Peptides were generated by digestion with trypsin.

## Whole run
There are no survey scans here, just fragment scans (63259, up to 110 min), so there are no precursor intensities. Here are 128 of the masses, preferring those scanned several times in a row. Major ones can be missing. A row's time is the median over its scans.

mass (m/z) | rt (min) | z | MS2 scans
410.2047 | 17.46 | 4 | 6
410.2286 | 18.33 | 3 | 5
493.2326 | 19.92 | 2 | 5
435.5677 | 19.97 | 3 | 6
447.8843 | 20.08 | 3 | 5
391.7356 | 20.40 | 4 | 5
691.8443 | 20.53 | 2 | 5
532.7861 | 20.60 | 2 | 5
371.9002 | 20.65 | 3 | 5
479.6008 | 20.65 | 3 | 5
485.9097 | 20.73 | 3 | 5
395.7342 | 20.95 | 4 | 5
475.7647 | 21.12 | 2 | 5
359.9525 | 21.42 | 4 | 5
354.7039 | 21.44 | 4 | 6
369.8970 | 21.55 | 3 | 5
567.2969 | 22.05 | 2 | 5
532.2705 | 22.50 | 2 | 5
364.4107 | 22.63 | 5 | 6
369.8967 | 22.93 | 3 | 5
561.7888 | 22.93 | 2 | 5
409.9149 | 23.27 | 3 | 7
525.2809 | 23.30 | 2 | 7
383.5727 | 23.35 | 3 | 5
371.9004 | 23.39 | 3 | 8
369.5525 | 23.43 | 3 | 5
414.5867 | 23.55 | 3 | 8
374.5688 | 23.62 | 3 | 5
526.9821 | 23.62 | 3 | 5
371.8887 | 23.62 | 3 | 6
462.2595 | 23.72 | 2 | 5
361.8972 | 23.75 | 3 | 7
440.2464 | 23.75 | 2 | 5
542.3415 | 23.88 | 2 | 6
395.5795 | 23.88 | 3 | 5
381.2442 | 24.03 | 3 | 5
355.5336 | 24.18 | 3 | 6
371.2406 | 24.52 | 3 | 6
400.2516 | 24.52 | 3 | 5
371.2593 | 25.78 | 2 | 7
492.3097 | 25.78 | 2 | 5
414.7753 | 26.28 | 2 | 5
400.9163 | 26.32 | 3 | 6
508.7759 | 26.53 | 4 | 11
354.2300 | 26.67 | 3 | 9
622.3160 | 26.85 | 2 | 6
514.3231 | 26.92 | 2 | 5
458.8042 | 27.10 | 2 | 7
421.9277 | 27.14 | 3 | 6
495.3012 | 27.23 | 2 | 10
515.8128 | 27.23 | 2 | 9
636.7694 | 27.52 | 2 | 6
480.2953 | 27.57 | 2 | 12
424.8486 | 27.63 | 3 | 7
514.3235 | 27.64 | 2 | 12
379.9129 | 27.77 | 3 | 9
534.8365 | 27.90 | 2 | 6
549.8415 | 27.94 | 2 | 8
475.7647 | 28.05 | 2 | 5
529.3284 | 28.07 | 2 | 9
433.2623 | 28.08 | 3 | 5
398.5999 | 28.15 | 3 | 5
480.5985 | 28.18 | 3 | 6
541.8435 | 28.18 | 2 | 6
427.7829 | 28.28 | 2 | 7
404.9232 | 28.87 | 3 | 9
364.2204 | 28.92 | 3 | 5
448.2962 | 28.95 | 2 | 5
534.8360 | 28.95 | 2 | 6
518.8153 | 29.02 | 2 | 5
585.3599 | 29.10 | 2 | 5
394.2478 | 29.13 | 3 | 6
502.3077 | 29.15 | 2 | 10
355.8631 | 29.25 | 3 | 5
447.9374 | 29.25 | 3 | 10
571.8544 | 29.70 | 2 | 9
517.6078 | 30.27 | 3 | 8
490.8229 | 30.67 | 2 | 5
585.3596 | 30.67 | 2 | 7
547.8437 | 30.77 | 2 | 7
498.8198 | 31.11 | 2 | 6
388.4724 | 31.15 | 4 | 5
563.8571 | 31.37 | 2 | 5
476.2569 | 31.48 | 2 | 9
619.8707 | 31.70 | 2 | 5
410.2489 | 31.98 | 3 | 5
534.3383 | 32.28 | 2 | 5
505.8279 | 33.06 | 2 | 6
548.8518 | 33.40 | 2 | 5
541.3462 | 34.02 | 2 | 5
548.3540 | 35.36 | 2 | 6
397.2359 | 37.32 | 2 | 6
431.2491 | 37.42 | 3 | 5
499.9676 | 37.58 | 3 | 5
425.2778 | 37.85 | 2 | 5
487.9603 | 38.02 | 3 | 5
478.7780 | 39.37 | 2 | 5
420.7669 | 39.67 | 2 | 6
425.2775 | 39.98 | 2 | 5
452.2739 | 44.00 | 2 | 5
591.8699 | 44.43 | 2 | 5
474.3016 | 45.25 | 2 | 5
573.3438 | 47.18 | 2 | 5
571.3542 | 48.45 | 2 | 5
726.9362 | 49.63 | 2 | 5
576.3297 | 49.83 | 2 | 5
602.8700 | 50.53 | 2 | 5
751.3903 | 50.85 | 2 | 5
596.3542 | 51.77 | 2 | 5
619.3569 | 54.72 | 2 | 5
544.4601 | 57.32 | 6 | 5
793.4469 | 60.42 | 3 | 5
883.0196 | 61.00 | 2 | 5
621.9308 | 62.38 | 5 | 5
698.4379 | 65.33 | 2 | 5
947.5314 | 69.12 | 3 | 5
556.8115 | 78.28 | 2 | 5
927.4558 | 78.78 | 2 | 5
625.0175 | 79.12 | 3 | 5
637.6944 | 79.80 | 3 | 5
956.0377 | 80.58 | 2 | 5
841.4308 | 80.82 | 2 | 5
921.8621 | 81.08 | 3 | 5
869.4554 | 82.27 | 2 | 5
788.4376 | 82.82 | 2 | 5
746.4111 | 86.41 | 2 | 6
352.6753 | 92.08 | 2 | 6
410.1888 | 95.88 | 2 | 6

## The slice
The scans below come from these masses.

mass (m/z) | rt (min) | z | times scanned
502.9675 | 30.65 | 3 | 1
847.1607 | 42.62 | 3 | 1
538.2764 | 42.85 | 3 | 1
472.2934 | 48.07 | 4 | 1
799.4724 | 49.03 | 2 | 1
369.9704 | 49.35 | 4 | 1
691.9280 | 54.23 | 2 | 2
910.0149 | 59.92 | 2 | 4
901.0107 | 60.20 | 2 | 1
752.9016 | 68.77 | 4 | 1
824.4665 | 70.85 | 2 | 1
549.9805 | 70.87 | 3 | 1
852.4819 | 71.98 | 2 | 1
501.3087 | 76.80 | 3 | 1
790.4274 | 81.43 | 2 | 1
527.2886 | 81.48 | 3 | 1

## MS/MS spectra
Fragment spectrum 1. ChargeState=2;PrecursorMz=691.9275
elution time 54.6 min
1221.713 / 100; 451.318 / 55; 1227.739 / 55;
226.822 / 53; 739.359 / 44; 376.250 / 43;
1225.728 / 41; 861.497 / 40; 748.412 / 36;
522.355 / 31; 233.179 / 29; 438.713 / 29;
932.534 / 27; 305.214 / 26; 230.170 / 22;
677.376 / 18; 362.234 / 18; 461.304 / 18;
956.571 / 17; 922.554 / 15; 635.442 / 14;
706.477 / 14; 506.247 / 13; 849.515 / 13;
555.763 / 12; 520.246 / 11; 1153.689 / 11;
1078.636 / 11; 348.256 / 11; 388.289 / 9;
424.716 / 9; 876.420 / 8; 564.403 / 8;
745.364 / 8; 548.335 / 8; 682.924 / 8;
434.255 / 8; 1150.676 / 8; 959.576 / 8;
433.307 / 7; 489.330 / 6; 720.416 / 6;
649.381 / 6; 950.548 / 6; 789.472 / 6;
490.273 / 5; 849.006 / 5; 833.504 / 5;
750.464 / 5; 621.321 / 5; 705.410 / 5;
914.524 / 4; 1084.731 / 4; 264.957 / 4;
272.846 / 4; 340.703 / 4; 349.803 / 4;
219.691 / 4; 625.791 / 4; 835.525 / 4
Top candidate: (tmtpro)-GVSEALAK(tmtpro)
Posterior probability: 0.99
Fragment ions: 451.318: y1+, 861.497: b6+, 748.412: b5+, 522.355: y2+, 932.534: b7+, 305.214: cleaved tag, 677.376: b4+, 362.234: b1+, 461.304: b2+, 922.554: y6+, 635.442: y3+, 706.477: y4+, 548.335: b3+, 682.924: parent-H2O++, 433.307: a2+, 720.416: a5+, 649.381: a4+, 833.504: a6+, 914.524: b7-H2O+, 835.525: y5+

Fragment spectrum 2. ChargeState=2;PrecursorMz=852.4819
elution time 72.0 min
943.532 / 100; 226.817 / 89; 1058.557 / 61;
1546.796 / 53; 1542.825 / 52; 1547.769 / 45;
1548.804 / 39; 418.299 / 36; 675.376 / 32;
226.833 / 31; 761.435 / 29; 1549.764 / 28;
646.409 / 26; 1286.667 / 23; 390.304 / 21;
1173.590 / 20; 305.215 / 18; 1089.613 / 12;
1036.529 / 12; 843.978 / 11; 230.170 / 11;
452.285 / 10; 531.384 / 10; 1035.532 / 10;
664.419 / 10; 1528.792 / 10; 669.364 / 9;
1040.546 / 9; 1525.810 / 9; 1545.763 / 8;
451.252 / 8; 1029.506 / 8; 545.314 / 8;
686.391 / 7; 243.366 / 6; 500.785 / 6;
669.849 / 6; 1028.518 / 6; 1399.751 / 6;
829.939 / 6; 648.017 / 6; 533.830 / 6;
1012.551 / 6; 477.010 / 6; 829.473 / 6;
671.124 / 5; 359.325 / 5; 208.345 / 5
Top candidate: (tmtpro)-IIDN(deam)ASVAIAAANR
Posterior probability: 0.85
Fragment ions: 943.532: y10+, 1058.557: y11+, 418.299: b1+, 761.435: b4+, 646.409: b3+, 1286.667: y13+, 390.304: a1+, 1173.590: y12+, 305.215: cleaved tag, 1089.613: b8+, 843.978: parent-NH3++, 531.384: b2+, 669.364: y7-NH3+, 1040.546: y11-H2O+, 686.391: y7+

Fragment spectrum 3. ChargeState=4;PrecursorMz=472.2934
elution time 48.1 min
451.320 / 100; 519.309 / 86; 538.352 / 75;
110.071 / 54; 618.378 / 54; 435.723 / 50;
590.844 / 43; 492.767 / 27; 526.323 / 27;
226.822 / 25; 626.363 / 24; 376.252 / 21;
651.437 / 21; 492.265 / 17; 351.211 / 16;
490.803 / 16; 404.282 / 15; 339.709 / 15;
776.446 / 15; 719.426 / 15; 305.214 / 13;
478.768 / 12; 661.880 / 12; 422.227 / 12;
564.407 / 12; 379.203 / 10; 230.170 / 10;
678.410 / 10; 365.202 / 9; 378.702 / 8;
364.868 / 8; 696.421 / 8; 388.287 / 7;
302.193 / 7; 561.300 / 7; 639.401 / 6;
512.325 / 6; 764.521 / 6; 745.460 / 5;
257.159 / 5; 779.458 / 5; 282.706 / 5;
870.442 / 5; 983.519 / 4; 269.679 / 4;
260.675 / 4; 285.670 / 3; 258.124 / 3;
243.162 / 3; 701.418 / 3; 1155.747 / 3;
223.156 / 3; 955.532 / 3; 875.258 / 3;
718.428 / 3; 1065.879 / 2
Top candidate: (tmtpro)-AK(tmtpro)DGAEAAIK(tmtpro)
Posterior probability: 0.99
Fragment ions: 451.320: y1+, 590.844: b6++, 526.323: b5++, 626.363: b7++, 376.252: b1+, 490.803: b4++, 305.214: cleaved tag, 661.880: b8++, 564.407: y2+, 282.706: y2++, 718.428: b9++
Probable second peptide in the scan: (tmtpro)-AHGGENIHIISK(tmtpro) (4+, m/z 471.78): 538.352: y2+, 651.437: y3+, 764.521: y4+, 870.442: b6+, 983.519: b7+

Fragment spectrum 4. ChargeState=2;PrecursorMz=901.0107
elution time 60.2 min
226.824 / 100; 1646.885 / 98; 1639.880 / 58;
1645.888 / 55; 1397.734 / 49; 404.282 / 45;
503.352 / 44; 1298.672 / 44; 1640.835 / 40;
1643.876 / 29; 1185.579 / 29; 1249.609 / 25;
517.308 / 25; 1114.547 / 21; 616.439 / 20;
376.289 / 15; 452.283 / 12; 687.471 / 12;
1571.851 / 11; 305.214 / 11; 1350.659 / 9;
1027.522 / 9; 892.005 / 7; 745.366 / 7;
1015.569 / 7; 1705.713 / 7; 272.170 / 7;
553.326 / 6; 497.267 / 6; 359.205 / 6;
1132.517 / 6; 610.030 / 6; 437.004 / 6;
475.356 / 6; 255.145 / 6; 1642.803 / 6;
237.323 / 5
Top candidate: (tmtpro)-VVLASN(-nh3)GSQVTVSPR
Posterior probability: 0.65
Runners-up: (tmtpro)-VVLASNGSQ(-nh3)VTVSPR (prob. 0.05)
The peaks do not settle the modification site.
Fragment ions (top candidate): 1397.734: y14+, 404.282: b1+, 503.352: b2+, 1298.672: y13+, 1185.579: y12+, 1114.547: y11+, 616.439: b3+, 376.289: a1+, 687.471: b4+, 305.214: cleaved tag, 1027.522: y10+, 892.005: parent-H2O++, 1015.569: b8+, 272.170: y2+, 359.205: y3+, 475.356: a2+, 255.145: y2-NH3+

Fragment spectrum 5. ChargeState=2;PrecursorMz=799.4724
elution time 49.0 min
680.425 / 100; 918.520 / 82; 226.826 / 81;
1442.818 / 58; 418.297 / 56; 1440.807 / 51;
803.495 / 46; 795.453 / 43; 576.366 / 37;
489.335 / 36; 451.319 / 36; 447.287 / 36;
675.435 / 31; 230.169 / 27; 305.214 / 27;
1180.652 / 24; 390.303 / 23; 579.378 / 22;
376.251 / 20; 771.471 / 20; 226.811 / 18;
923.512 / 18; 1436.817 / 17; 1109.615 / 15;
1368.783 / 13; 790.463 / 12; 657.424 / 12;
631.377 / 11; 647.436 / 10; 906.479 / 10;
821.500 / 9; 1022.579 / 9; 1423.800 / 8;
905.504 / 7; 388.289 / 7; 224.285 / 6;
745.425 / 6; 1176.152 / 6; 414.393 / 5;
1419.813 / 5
Top candidate: (tmtpro)-IASVQN(deam)TQK(tmtpro)
Posterior probability: 0.99
Fragment ions: 680.425: y3+, 918.520: b6+, 418.297: b1+, 803.495: b5+, 795.453: y4+, 576.366: b3+, 489.335: b2+, 451.319: y1+, 675.435: b4+, 305.214: cleaved tag, 1180.652: y8+, 390.303: a1+, 579.378: y2+, 923.512: y5+, 1109.615: y7+, 790.463: parent-H2O++, 657.424: b4-H2O+, 647.436: a4+, 906.479: y5-NH3+, 1022.579: y6+, 905.504: y5-H2O+

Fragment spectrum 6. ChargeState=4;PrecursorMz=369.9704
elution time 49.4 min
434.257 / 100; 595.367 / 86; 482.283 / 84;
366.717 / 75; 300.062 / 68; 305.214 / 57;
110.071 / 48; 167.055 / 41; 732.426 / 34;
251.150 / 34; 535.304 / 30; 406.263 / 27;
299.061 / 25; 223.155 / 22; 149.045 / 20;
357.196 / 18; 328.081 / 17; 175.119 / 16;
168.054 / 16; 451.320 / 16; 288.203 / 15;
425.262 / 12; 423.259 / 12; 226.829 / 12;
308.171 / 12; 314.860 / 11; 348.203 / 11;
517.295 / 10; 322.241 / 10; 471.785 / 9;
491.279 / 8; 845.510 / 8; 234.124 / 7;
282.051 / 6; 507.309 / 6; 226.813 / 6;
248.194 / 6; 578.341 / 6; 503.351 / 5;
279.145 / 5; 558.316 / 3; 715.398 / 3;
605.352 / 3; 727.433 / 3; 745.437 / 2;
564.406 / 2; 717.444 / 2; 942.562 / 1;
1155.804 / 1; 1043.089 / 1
Top candidate: (tmtpro)-ETPLHLGHLR
Posterior probability: 0.99
Fragment ions: 434.257: b1+, 595.367: y5+, 482.283: y4+, 366.717: y6++, 305.214: cleaved tag, 110.071: imm H, 732.426: y6+, 251.150: internal LH, 535.304: b2+, 406.263: a1+, 223.155: internal LH-CO, 175.119: y1+, 288.203: y2+, 425.262: y3+, 423.259: y7++, 308.171: internal HLG, 314.860: y8+++, 348.203: internal PLH, 517.295: b2-H2O+, 471.785: y8++, 845.510: y7+, 507.309: a2+, 578.341: y5-NH3+, 715.398: y6-NH3+, 727.433: b4-H2O+, 745.437: b4+, 717.444: a4+, 942.562: y8+

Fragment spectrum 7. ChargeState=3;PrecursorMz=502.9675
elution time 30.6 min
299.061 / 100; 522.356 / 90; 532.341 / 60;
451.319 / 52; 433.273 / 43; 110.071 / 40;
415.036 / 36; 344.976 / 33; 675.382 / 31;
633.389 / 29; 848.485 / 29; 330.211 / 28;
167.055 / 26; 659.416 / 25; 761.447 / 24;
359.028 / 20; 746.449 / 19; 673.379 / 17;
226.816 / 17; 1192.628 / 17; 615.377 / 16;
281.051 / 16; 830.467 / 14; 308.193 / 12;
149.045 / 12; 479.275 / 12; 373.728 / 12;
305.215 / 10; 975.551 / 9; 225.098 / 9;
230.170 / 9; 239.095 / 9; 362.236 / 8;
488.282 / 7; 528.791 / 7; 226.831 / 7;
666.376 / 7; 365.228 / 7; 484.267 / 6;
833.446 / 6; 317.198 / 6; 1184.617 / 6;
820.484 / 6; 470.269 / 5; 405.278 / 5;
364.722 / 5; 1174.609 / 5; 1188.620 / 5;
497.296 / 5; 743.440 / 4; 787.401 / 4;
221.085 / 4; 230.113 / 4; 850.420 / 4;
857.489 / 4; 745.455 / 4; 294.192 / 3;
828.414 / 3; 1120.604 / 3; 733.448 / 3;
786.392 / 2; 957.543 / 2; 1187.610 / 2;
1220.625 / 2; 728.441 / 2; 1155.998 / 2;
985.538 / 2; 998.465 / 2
Top candidate: (tmtpro)-GAVTQSHAK(tmtpro)
Posterior probability: 0.99
Fragment ions: 522.356: y2+, 532.341: b3+, 451.319: y1+, 433.273: b2+, 110.071: imm H, 633.389: b4+, 848.485: b6+, 330.211: y3++, 659.416: y3+, 761.447: b5+, 746.449: y4+, 615.377: b4-H2O+, 830.467: b6-H2O+, 479.275: y6-H2O++, 373.728: y4++, 305.215: cleaved tag, 975.551: y6+, 225.098: internal SH, 362.236: b1+, 488.282: y6++, 528.791: b8++, 484.267: b7-H2O++, 820.484: a6+, 405.278: a2+, 364.722: y4-H2O++, 497.296: parent-NH3+++, 743.440: b5-H2O+, 230.113: internal TQ, 733.448: a5+, 957.543: y6-H2O+, 728.441: y4-H2O+, 985.538: b7+

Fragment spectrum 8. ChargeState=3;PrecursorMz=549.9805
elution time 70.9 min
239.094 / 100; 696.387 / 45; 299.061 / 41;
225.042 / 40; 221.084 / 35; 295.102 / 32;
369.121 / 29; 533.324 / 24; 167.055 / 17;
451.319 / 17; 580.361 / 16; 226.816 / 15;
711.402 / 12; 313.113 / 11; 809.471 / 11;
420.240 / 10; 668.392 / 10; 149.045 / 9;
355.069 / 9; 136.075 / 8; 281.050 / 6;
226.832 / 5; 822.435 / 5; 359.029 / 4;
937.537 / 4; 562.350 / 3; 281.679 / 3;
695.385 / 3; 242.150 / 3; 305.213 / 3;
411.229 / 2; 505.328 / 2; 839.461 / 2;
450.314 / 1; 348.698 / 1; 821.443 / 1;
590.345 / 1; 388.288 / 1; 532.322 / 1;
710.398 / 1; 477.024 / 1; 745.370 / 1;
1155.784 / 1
Top candidate: (tmtpro)-DLYLQMEK(tmtpro)
Posterior probability: 0.99
Fragment ions: 696.387: b3+, 533.324: b2+, 451.319: y1+, 580.361: y2+, 711.402: y3+, 809.471: b4+, 420.240: b1+, 668.392: a3+, 136.075: imm Y, 822.435: y4-NH3+, 937.537: b5+, 562.350: y2-H2O+, 281.679: y2-H2O++, 305.213: cleaved tag, 411.229: y4-H2O++, 505.328: a2+, 839.461: y4+, 821.443: y4-H2O+

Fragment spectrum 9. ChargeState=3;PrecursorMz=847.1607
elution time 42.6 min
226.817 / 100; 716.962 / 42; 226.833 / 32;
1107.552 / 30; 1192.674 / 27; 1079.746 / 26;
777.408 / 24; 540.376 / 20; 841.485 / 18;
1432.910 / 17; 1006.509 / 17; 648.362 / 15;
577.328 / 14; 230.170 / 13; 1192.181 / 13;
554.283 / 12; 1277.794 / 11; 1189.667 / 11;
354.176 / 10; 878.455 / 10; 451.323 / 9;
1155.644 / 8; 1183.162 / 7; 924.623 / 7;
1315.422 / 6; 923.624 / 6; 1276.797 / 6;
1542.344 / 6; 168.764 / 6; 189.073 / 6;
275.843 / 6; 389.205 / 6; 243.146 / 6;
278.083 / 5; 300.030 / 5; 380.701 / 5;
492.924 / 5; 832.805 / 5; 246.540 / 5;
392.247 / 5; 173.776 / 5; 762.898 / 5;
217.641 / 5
Top candidate: (tmtpro)-SANAETQTPQQPVK(tmtpro)K(tmtpro)
Posterior probability: 0.99
Fragment ions: 716.962: y7++, 1107.552: b8+, 1079.746: y4+, 777.408: b5+, 540.376: y4++, 841.485: parent-NH3+++, 1432.910: y7+, 1006.509: b7+, 648.362: b4+, 577.328: b3+, 354.176: internal PQQ, 878.455: b6+, 451.323: y1+, 392.247: b1+

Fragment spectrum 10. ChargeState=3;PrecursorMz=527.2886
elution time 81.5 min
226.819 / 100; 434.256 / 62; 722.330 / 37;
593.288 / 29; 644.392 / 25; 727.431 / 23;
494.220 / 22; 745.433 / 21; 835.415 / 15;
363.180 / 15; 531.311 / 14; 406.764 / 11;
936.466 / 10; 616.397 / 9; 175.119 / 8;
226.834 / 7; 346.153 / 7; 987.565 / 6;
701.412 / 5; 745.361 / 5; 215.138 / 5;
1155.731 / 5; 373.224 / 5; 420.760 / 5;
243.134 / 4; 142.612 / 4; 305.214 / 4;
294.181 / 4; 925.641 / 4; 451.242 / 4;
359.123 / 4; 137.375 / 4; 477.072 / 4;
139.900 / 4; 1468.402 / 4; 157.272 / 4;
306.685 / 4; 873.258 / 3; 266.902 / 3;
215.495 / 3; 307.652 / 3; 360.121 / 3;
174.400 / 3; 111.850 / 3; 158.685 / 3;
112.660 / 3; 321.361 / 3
Top candidate: (tmtpro)-EPLTLEVMGMR
Posterior probability: 0.99
Fragment ions: 434.256: b1+, 722.330: y6+, 593.288: y5+, 644.392: b3+, 727.431: b4-H2O+, 494.220: y4+, 745.433: b4+, 835.415: y7+, 363.180: y3+, 531.311: b2+, 936.466: y8+, 616.397: a3+, 175.119: y1+, 346.153: y3-NH3+, 987.565: b6+, 215.138: internal LT, 243.134: internal LE, 305.214: cleaved tag

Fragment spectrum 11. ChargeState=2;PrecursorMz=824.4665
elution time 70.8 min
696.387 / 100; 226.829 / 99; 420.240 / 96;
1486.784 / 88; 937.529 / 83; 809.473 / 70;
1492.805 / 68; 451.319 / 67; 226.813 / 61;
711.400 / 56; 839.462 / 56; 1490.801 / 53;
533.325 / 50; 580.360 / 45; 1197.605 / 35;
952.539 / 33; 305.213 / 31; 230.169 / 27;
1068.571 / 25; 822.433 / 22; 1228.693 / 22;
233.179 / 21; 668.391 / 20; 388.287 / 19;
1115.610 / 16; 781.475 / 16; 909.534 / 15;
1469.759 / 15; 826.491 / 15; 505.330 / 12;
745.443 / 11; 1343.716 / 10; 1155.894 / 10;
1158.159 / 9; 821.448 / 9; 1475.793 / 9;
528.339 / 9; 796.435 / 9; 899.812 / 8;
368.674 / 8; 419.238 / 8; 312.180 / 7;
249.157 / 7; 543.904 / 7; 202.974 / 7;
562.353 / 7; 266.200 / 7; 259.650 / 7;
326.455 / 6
Same neutral mass as scan 8, at another charge and at about the same time. The peaks in common include scan 8's b2+, b3+, b4+, b5+, y1+, y2+, y3+ and y4+.
Top candidate: (tmtpro)-DLYLQMEK(tmtpro)
Posterior probability: 0.99
Fragment ions: 696.387: b3+, 420.240: b1+, 937.529: b5+, 809.473: b4+, 451.319: y1+, 711.400: y3+, 839.462: y4+, 533.325: b2+, 580.360: y2+, 1197.605: b7+, 952.539: y5+, 305.213: cleaved tag, 1068.571: b6+, 822.433: y4-NH3+, 1228.693: y7+, 668.391: a3+, 1115.610: y6+, 781.475: a4+, 909.534: a5+, 505.330: a2+, 821.448: y4-H2O+, 562.353: y2-H2O+

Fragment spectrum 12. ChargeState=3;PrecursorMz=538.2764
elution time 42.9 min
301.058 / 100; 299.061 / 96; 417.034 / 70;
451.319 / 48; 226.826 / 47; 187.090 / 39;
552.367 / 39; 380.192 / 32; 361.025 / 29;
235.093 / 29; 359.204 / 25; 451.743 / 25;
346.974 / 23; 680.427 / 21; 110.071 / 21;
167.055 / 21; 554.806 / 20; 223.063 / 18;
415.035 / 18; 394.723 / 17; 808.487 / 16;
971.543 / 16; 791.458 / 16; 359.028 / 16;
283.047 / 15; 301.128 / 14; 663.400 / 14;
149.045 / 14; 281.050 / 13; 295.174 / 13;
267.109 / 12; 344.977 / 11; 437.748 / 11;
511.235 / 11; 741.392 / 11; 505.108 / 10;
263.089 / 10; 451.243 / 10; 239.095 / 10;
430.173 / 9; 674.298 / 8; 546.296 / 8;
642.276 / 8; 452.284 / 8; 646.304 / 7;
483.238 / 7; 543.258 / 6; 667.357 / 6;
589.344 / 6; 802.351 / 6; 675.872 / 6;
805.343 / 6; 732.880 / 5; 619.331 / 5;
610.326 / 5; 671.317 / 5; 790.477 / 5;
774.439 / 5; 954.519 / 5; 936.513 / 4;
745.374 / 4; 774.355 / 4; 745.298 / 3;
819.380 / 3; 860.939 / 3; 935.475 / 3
Top candidate: MMLEHYQQTK(tmtpro)
Posterior probability: 0.99
Fragment ions: 451.319: y1+, 552.367: y2+, 380.192: internal LEH, 235.093: a2+, 680.427: y3+, 110.071: imm H, 554.806: y6++, 808.487: y4+, 971.543: y5+, 791.458: y4-NH3+, 663.400: y3-NH3+, 511.235: internal MLEH, 741.392: y9++, 263.089: b2+, 430.173: internal EHY, 546.296: y6-NH3++, 642.276: b5+, 543.258: internal LEHY, 667.357: y8-NH3++, 675.872: y8++, 805.343: b6+, 732.880: y9-NH3++, 619.331: y7++, 610.326: y7-H2O++, 790.477: y4-H2O+, 954.519: y5-NH3+

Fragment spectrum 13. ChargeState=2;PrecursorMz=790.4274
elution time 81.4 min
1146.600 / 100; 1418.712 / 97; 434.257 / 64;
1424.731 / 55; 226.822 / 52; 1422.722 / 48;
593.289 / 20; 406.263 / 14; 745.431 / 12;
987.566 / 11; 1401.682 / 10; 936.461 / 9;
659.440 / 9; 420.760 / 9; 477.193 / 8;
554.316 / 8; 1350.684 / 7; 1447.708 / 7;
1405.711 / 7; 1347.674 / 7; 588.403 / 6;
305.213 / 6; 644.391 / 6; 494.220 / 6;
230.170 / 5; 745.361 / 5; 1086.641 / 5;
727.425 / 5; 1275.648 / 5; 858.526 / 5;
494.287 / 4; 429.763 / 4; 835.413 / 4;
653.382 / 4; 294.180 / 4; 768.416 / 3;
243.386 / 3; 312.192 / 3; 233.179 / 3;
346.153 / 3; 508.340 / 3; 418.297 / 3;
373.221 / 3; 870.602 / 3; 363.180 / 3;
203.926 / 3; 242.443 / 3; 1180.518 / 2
The same neutral mass as scan 10, at another charge and at about the same time. Shared peaks include scan 10's b1+, b3+, b6+, y3+, y4+, y5+, y7+ and y8+.
Top candidate: (tmtpro)-EPLTLEVMGMR
Posterior probability: 0.99
Fragment ions: 1146.600: y10+, 434.257: b1+, 593.289: y5+, 406.263: a1+, 987.566: b6+, 936.461: y8+, 477.193: y4-NH3+, 554.316: internal PLTLE, 305.213: cleaved tag, 644.391: b3+, 494.220: y4+, 1086.641: b7+, 727.425: b4-H2O+, 858.526: b5+, 835.413: y7+, 653.382: internal PLTLEV, 294.180: internal PLT-H2O, 312.192: internal PLT, 346.153: y3-NH3+, 363.180: y3+

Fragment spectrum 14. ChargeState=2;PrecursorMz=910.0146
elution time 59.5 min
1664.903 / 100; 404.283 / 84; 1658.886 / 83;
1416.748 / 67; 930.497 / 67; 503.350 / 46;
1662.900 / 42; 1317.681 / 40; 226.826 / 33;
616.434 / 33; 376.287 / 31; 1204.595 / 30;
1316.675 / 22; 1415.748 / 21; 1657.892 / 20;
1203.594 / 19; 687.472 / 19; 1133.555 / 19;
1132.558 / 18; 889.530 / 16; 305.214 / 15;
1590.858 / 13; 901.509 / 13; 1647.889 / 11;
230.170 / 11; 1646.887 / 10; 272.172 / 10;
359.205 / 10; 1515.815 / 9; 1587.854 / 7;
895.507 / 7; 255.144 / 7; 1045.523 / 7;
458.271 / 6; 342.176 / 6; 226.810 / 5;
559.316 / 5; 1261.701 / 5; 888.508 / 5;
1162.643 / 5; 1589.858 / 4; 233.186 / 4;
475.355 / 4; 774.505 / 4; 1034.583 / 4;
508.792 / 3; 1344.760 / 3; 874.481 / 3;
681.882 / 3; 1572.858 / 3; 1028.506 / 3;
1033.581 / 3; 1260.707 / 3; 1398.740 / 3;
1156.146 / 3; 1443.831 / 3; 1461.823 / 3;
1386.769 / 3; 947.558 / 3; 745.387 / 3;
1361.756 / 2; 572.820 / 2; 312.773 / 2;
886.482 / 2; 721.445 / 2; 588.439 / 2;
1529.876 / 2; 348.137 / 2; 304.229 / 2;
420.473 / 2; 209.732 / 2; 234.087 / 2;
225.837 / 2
Top candidate: (tmtpro)-VVLASN(deam)GSQVTVSPR
Posterior probability: 0.99
Fragment ions: 404.283: b1+, 930.497: y9+, 503.350: b2+, 616.434: b3+, 376.287: a1+, 1316.675: y13+, 1415.748: y14+, 1203.594: y12+, 687.472: b4+, 1133.555: y11+ M+1, 1132.558: y11+, 889.530: b6+, 305.214: cleaved tag, 901.509: parent-NH3++, 272.172: y2+, 359.205: y3+, 255.144: y2-NH3+, 1045.523: y10+, 458.271: y4+, 342.176: y3-NH3+, 559.316: y5+, 475.355: a2+, 774.505: b5+, 1034.583: b8+ M+1, 1028.506: y10-NH3+, 1033.581: b8+, 1260.707: b10+, 1361.756: b11+, 588.439: a3+

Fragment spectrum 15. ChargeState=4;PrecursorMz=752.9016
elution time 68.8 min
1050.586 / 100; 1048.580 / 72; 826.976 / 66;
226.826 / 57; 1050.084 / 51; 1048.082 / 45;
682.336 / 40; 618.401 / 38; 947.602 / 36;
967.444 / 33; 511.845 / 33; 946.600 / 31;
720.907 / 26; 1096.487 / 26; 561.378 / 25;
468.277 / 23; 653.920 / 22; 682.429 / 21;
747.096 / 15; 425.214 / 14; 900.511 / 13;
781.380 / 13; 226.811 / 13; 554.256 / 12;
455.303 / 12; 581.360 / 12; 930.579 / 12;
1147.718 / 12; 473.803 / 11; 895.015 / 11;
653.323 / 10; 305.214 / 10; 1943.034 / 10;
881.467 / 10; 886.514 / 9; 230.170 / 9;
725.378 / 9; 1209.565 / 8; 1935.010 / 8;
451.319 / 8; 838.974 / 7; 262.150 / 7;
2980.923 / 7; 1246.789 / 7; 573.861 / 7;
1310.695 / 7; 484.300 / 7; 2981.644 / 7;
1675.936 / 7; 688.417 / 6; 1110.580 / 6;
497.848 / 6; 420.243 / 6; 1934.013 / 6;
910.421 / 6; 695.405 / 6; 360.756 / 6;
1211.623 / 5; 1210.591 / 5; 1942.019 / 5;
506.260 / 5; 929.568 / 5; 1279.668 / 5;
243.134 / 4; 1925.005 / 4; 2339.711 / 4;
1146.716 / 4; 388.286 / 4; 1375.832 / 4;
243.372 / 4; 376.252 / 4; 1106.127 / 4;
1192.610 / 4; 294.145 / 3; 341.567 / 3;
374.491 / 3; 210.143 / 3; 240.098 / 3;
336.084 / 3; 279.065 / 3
Top candidate: (tmtpro)-K(tmtpro)ATIVNAGSSDFLEGEQVEYSR
Posterior probability: 0.99
Fragment ions: 1050.586: b15++ M+1, 826.976: b11++, 1050.084: b15++, 618.401: b6++, 967.444: y8+, 511.845: b4++, 1096.487: y9+, 561.378: b5++, 653.920: b7++, 682.429: b8++, 425.214: y3+, 900.511: b12++, 781.380: y6+, 554.256: y4+, 455.303: b3++, 653.323: y5+, 305.214: cleaved tag, 1209.565: y10+, 262.150: y2+, 910.421: y7+
Probable second peptide in the scan: (tmtpro)-YLNGEEVTVPELK(tmtpro)R (3+, m/z 752.43): 581.360: b2+, 695.405: b3+, 881.467: b5+, 946.600: y5+, 1146.716: y7+

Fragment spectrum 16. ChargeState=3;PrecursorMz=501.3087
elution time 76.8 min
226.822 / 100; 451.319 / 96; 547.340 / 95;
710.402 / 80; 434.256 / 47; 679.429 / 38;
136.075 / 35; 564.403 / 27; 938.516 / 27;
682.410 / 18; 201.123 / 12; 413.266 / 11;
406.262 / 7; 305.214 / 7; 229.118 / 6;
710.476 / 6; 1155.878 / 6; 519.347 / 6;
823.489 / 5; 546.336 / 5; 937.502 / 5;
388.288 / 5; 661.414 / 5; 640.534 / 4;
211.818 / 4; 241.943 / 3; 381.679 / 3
Top candidate: (tmtpro)-ELYIDIK(tmtpro)
Posterior probability: 0.99
Fragment ions: 451.319: y1+, 547.340: b2+, 710.402: b3+, 434.256: b1+, 679.429: y3+, 136.075: imm Y, 564.403: y2+, 938.516: b5+, 682.410: a3+, 201.123: internal ID-CO, 406.262: a1+, 305.214: cleaved tag, 229.118: internal ID, 519.347: a2+, 823.489: b4+, 661.414: y3-H2O+

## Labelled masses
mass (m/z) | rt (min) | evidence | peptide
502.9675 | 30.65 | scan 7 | (tmtpro)-GAVTQSHAK(tmtpro)
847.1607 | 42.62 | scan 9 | (tmtpro)-SANAETQTPQQPVK(tmtpro)K(tmtpro)
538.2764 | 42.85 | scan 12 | MMLEHYQQTK(tmtpro)
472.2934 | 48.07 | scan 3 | (tmtpro)-AK(tmtpro)DGAEAAIK(tmtpro)
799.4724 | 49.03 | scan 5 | (tmtpro)-IASVQN(deam)TQK(tmtpro)
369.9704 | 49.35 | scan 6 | (tmtpro)-ETPLHLGHLR
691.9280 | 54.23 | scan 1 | (tmtpro)-GVSEALAK(tmtpro)
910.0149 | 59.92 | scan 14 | (tmtpro)-VVLASN(deam)GSQVTVSPR
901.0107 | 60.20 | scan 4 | (tmtpro)-VVLASN(-nh3)GSQVTVSPR (uncertain)
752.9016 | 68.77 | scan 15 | (tmtpro)-K(tmtpro)ATIVNAGSSDFLEGEQVEYSR
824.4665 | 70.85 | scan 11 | (tmtpro)-DLYLQMEK(tmtpro)
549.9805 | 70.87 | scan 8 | (tmtpro)-DLYLQMEK(tmtpro)
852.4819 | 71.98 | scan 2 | (tmtpro)-IIDN(deam)ASVAIAAANR
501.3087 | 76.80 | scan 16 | (tmtpro)-ELYIDIK(tmtpro)
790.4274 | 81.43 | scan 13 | (tmtpro)-EPLTLEVMGMR
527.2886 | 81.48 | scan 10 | (tmtpro)-EPLTLEVMGMR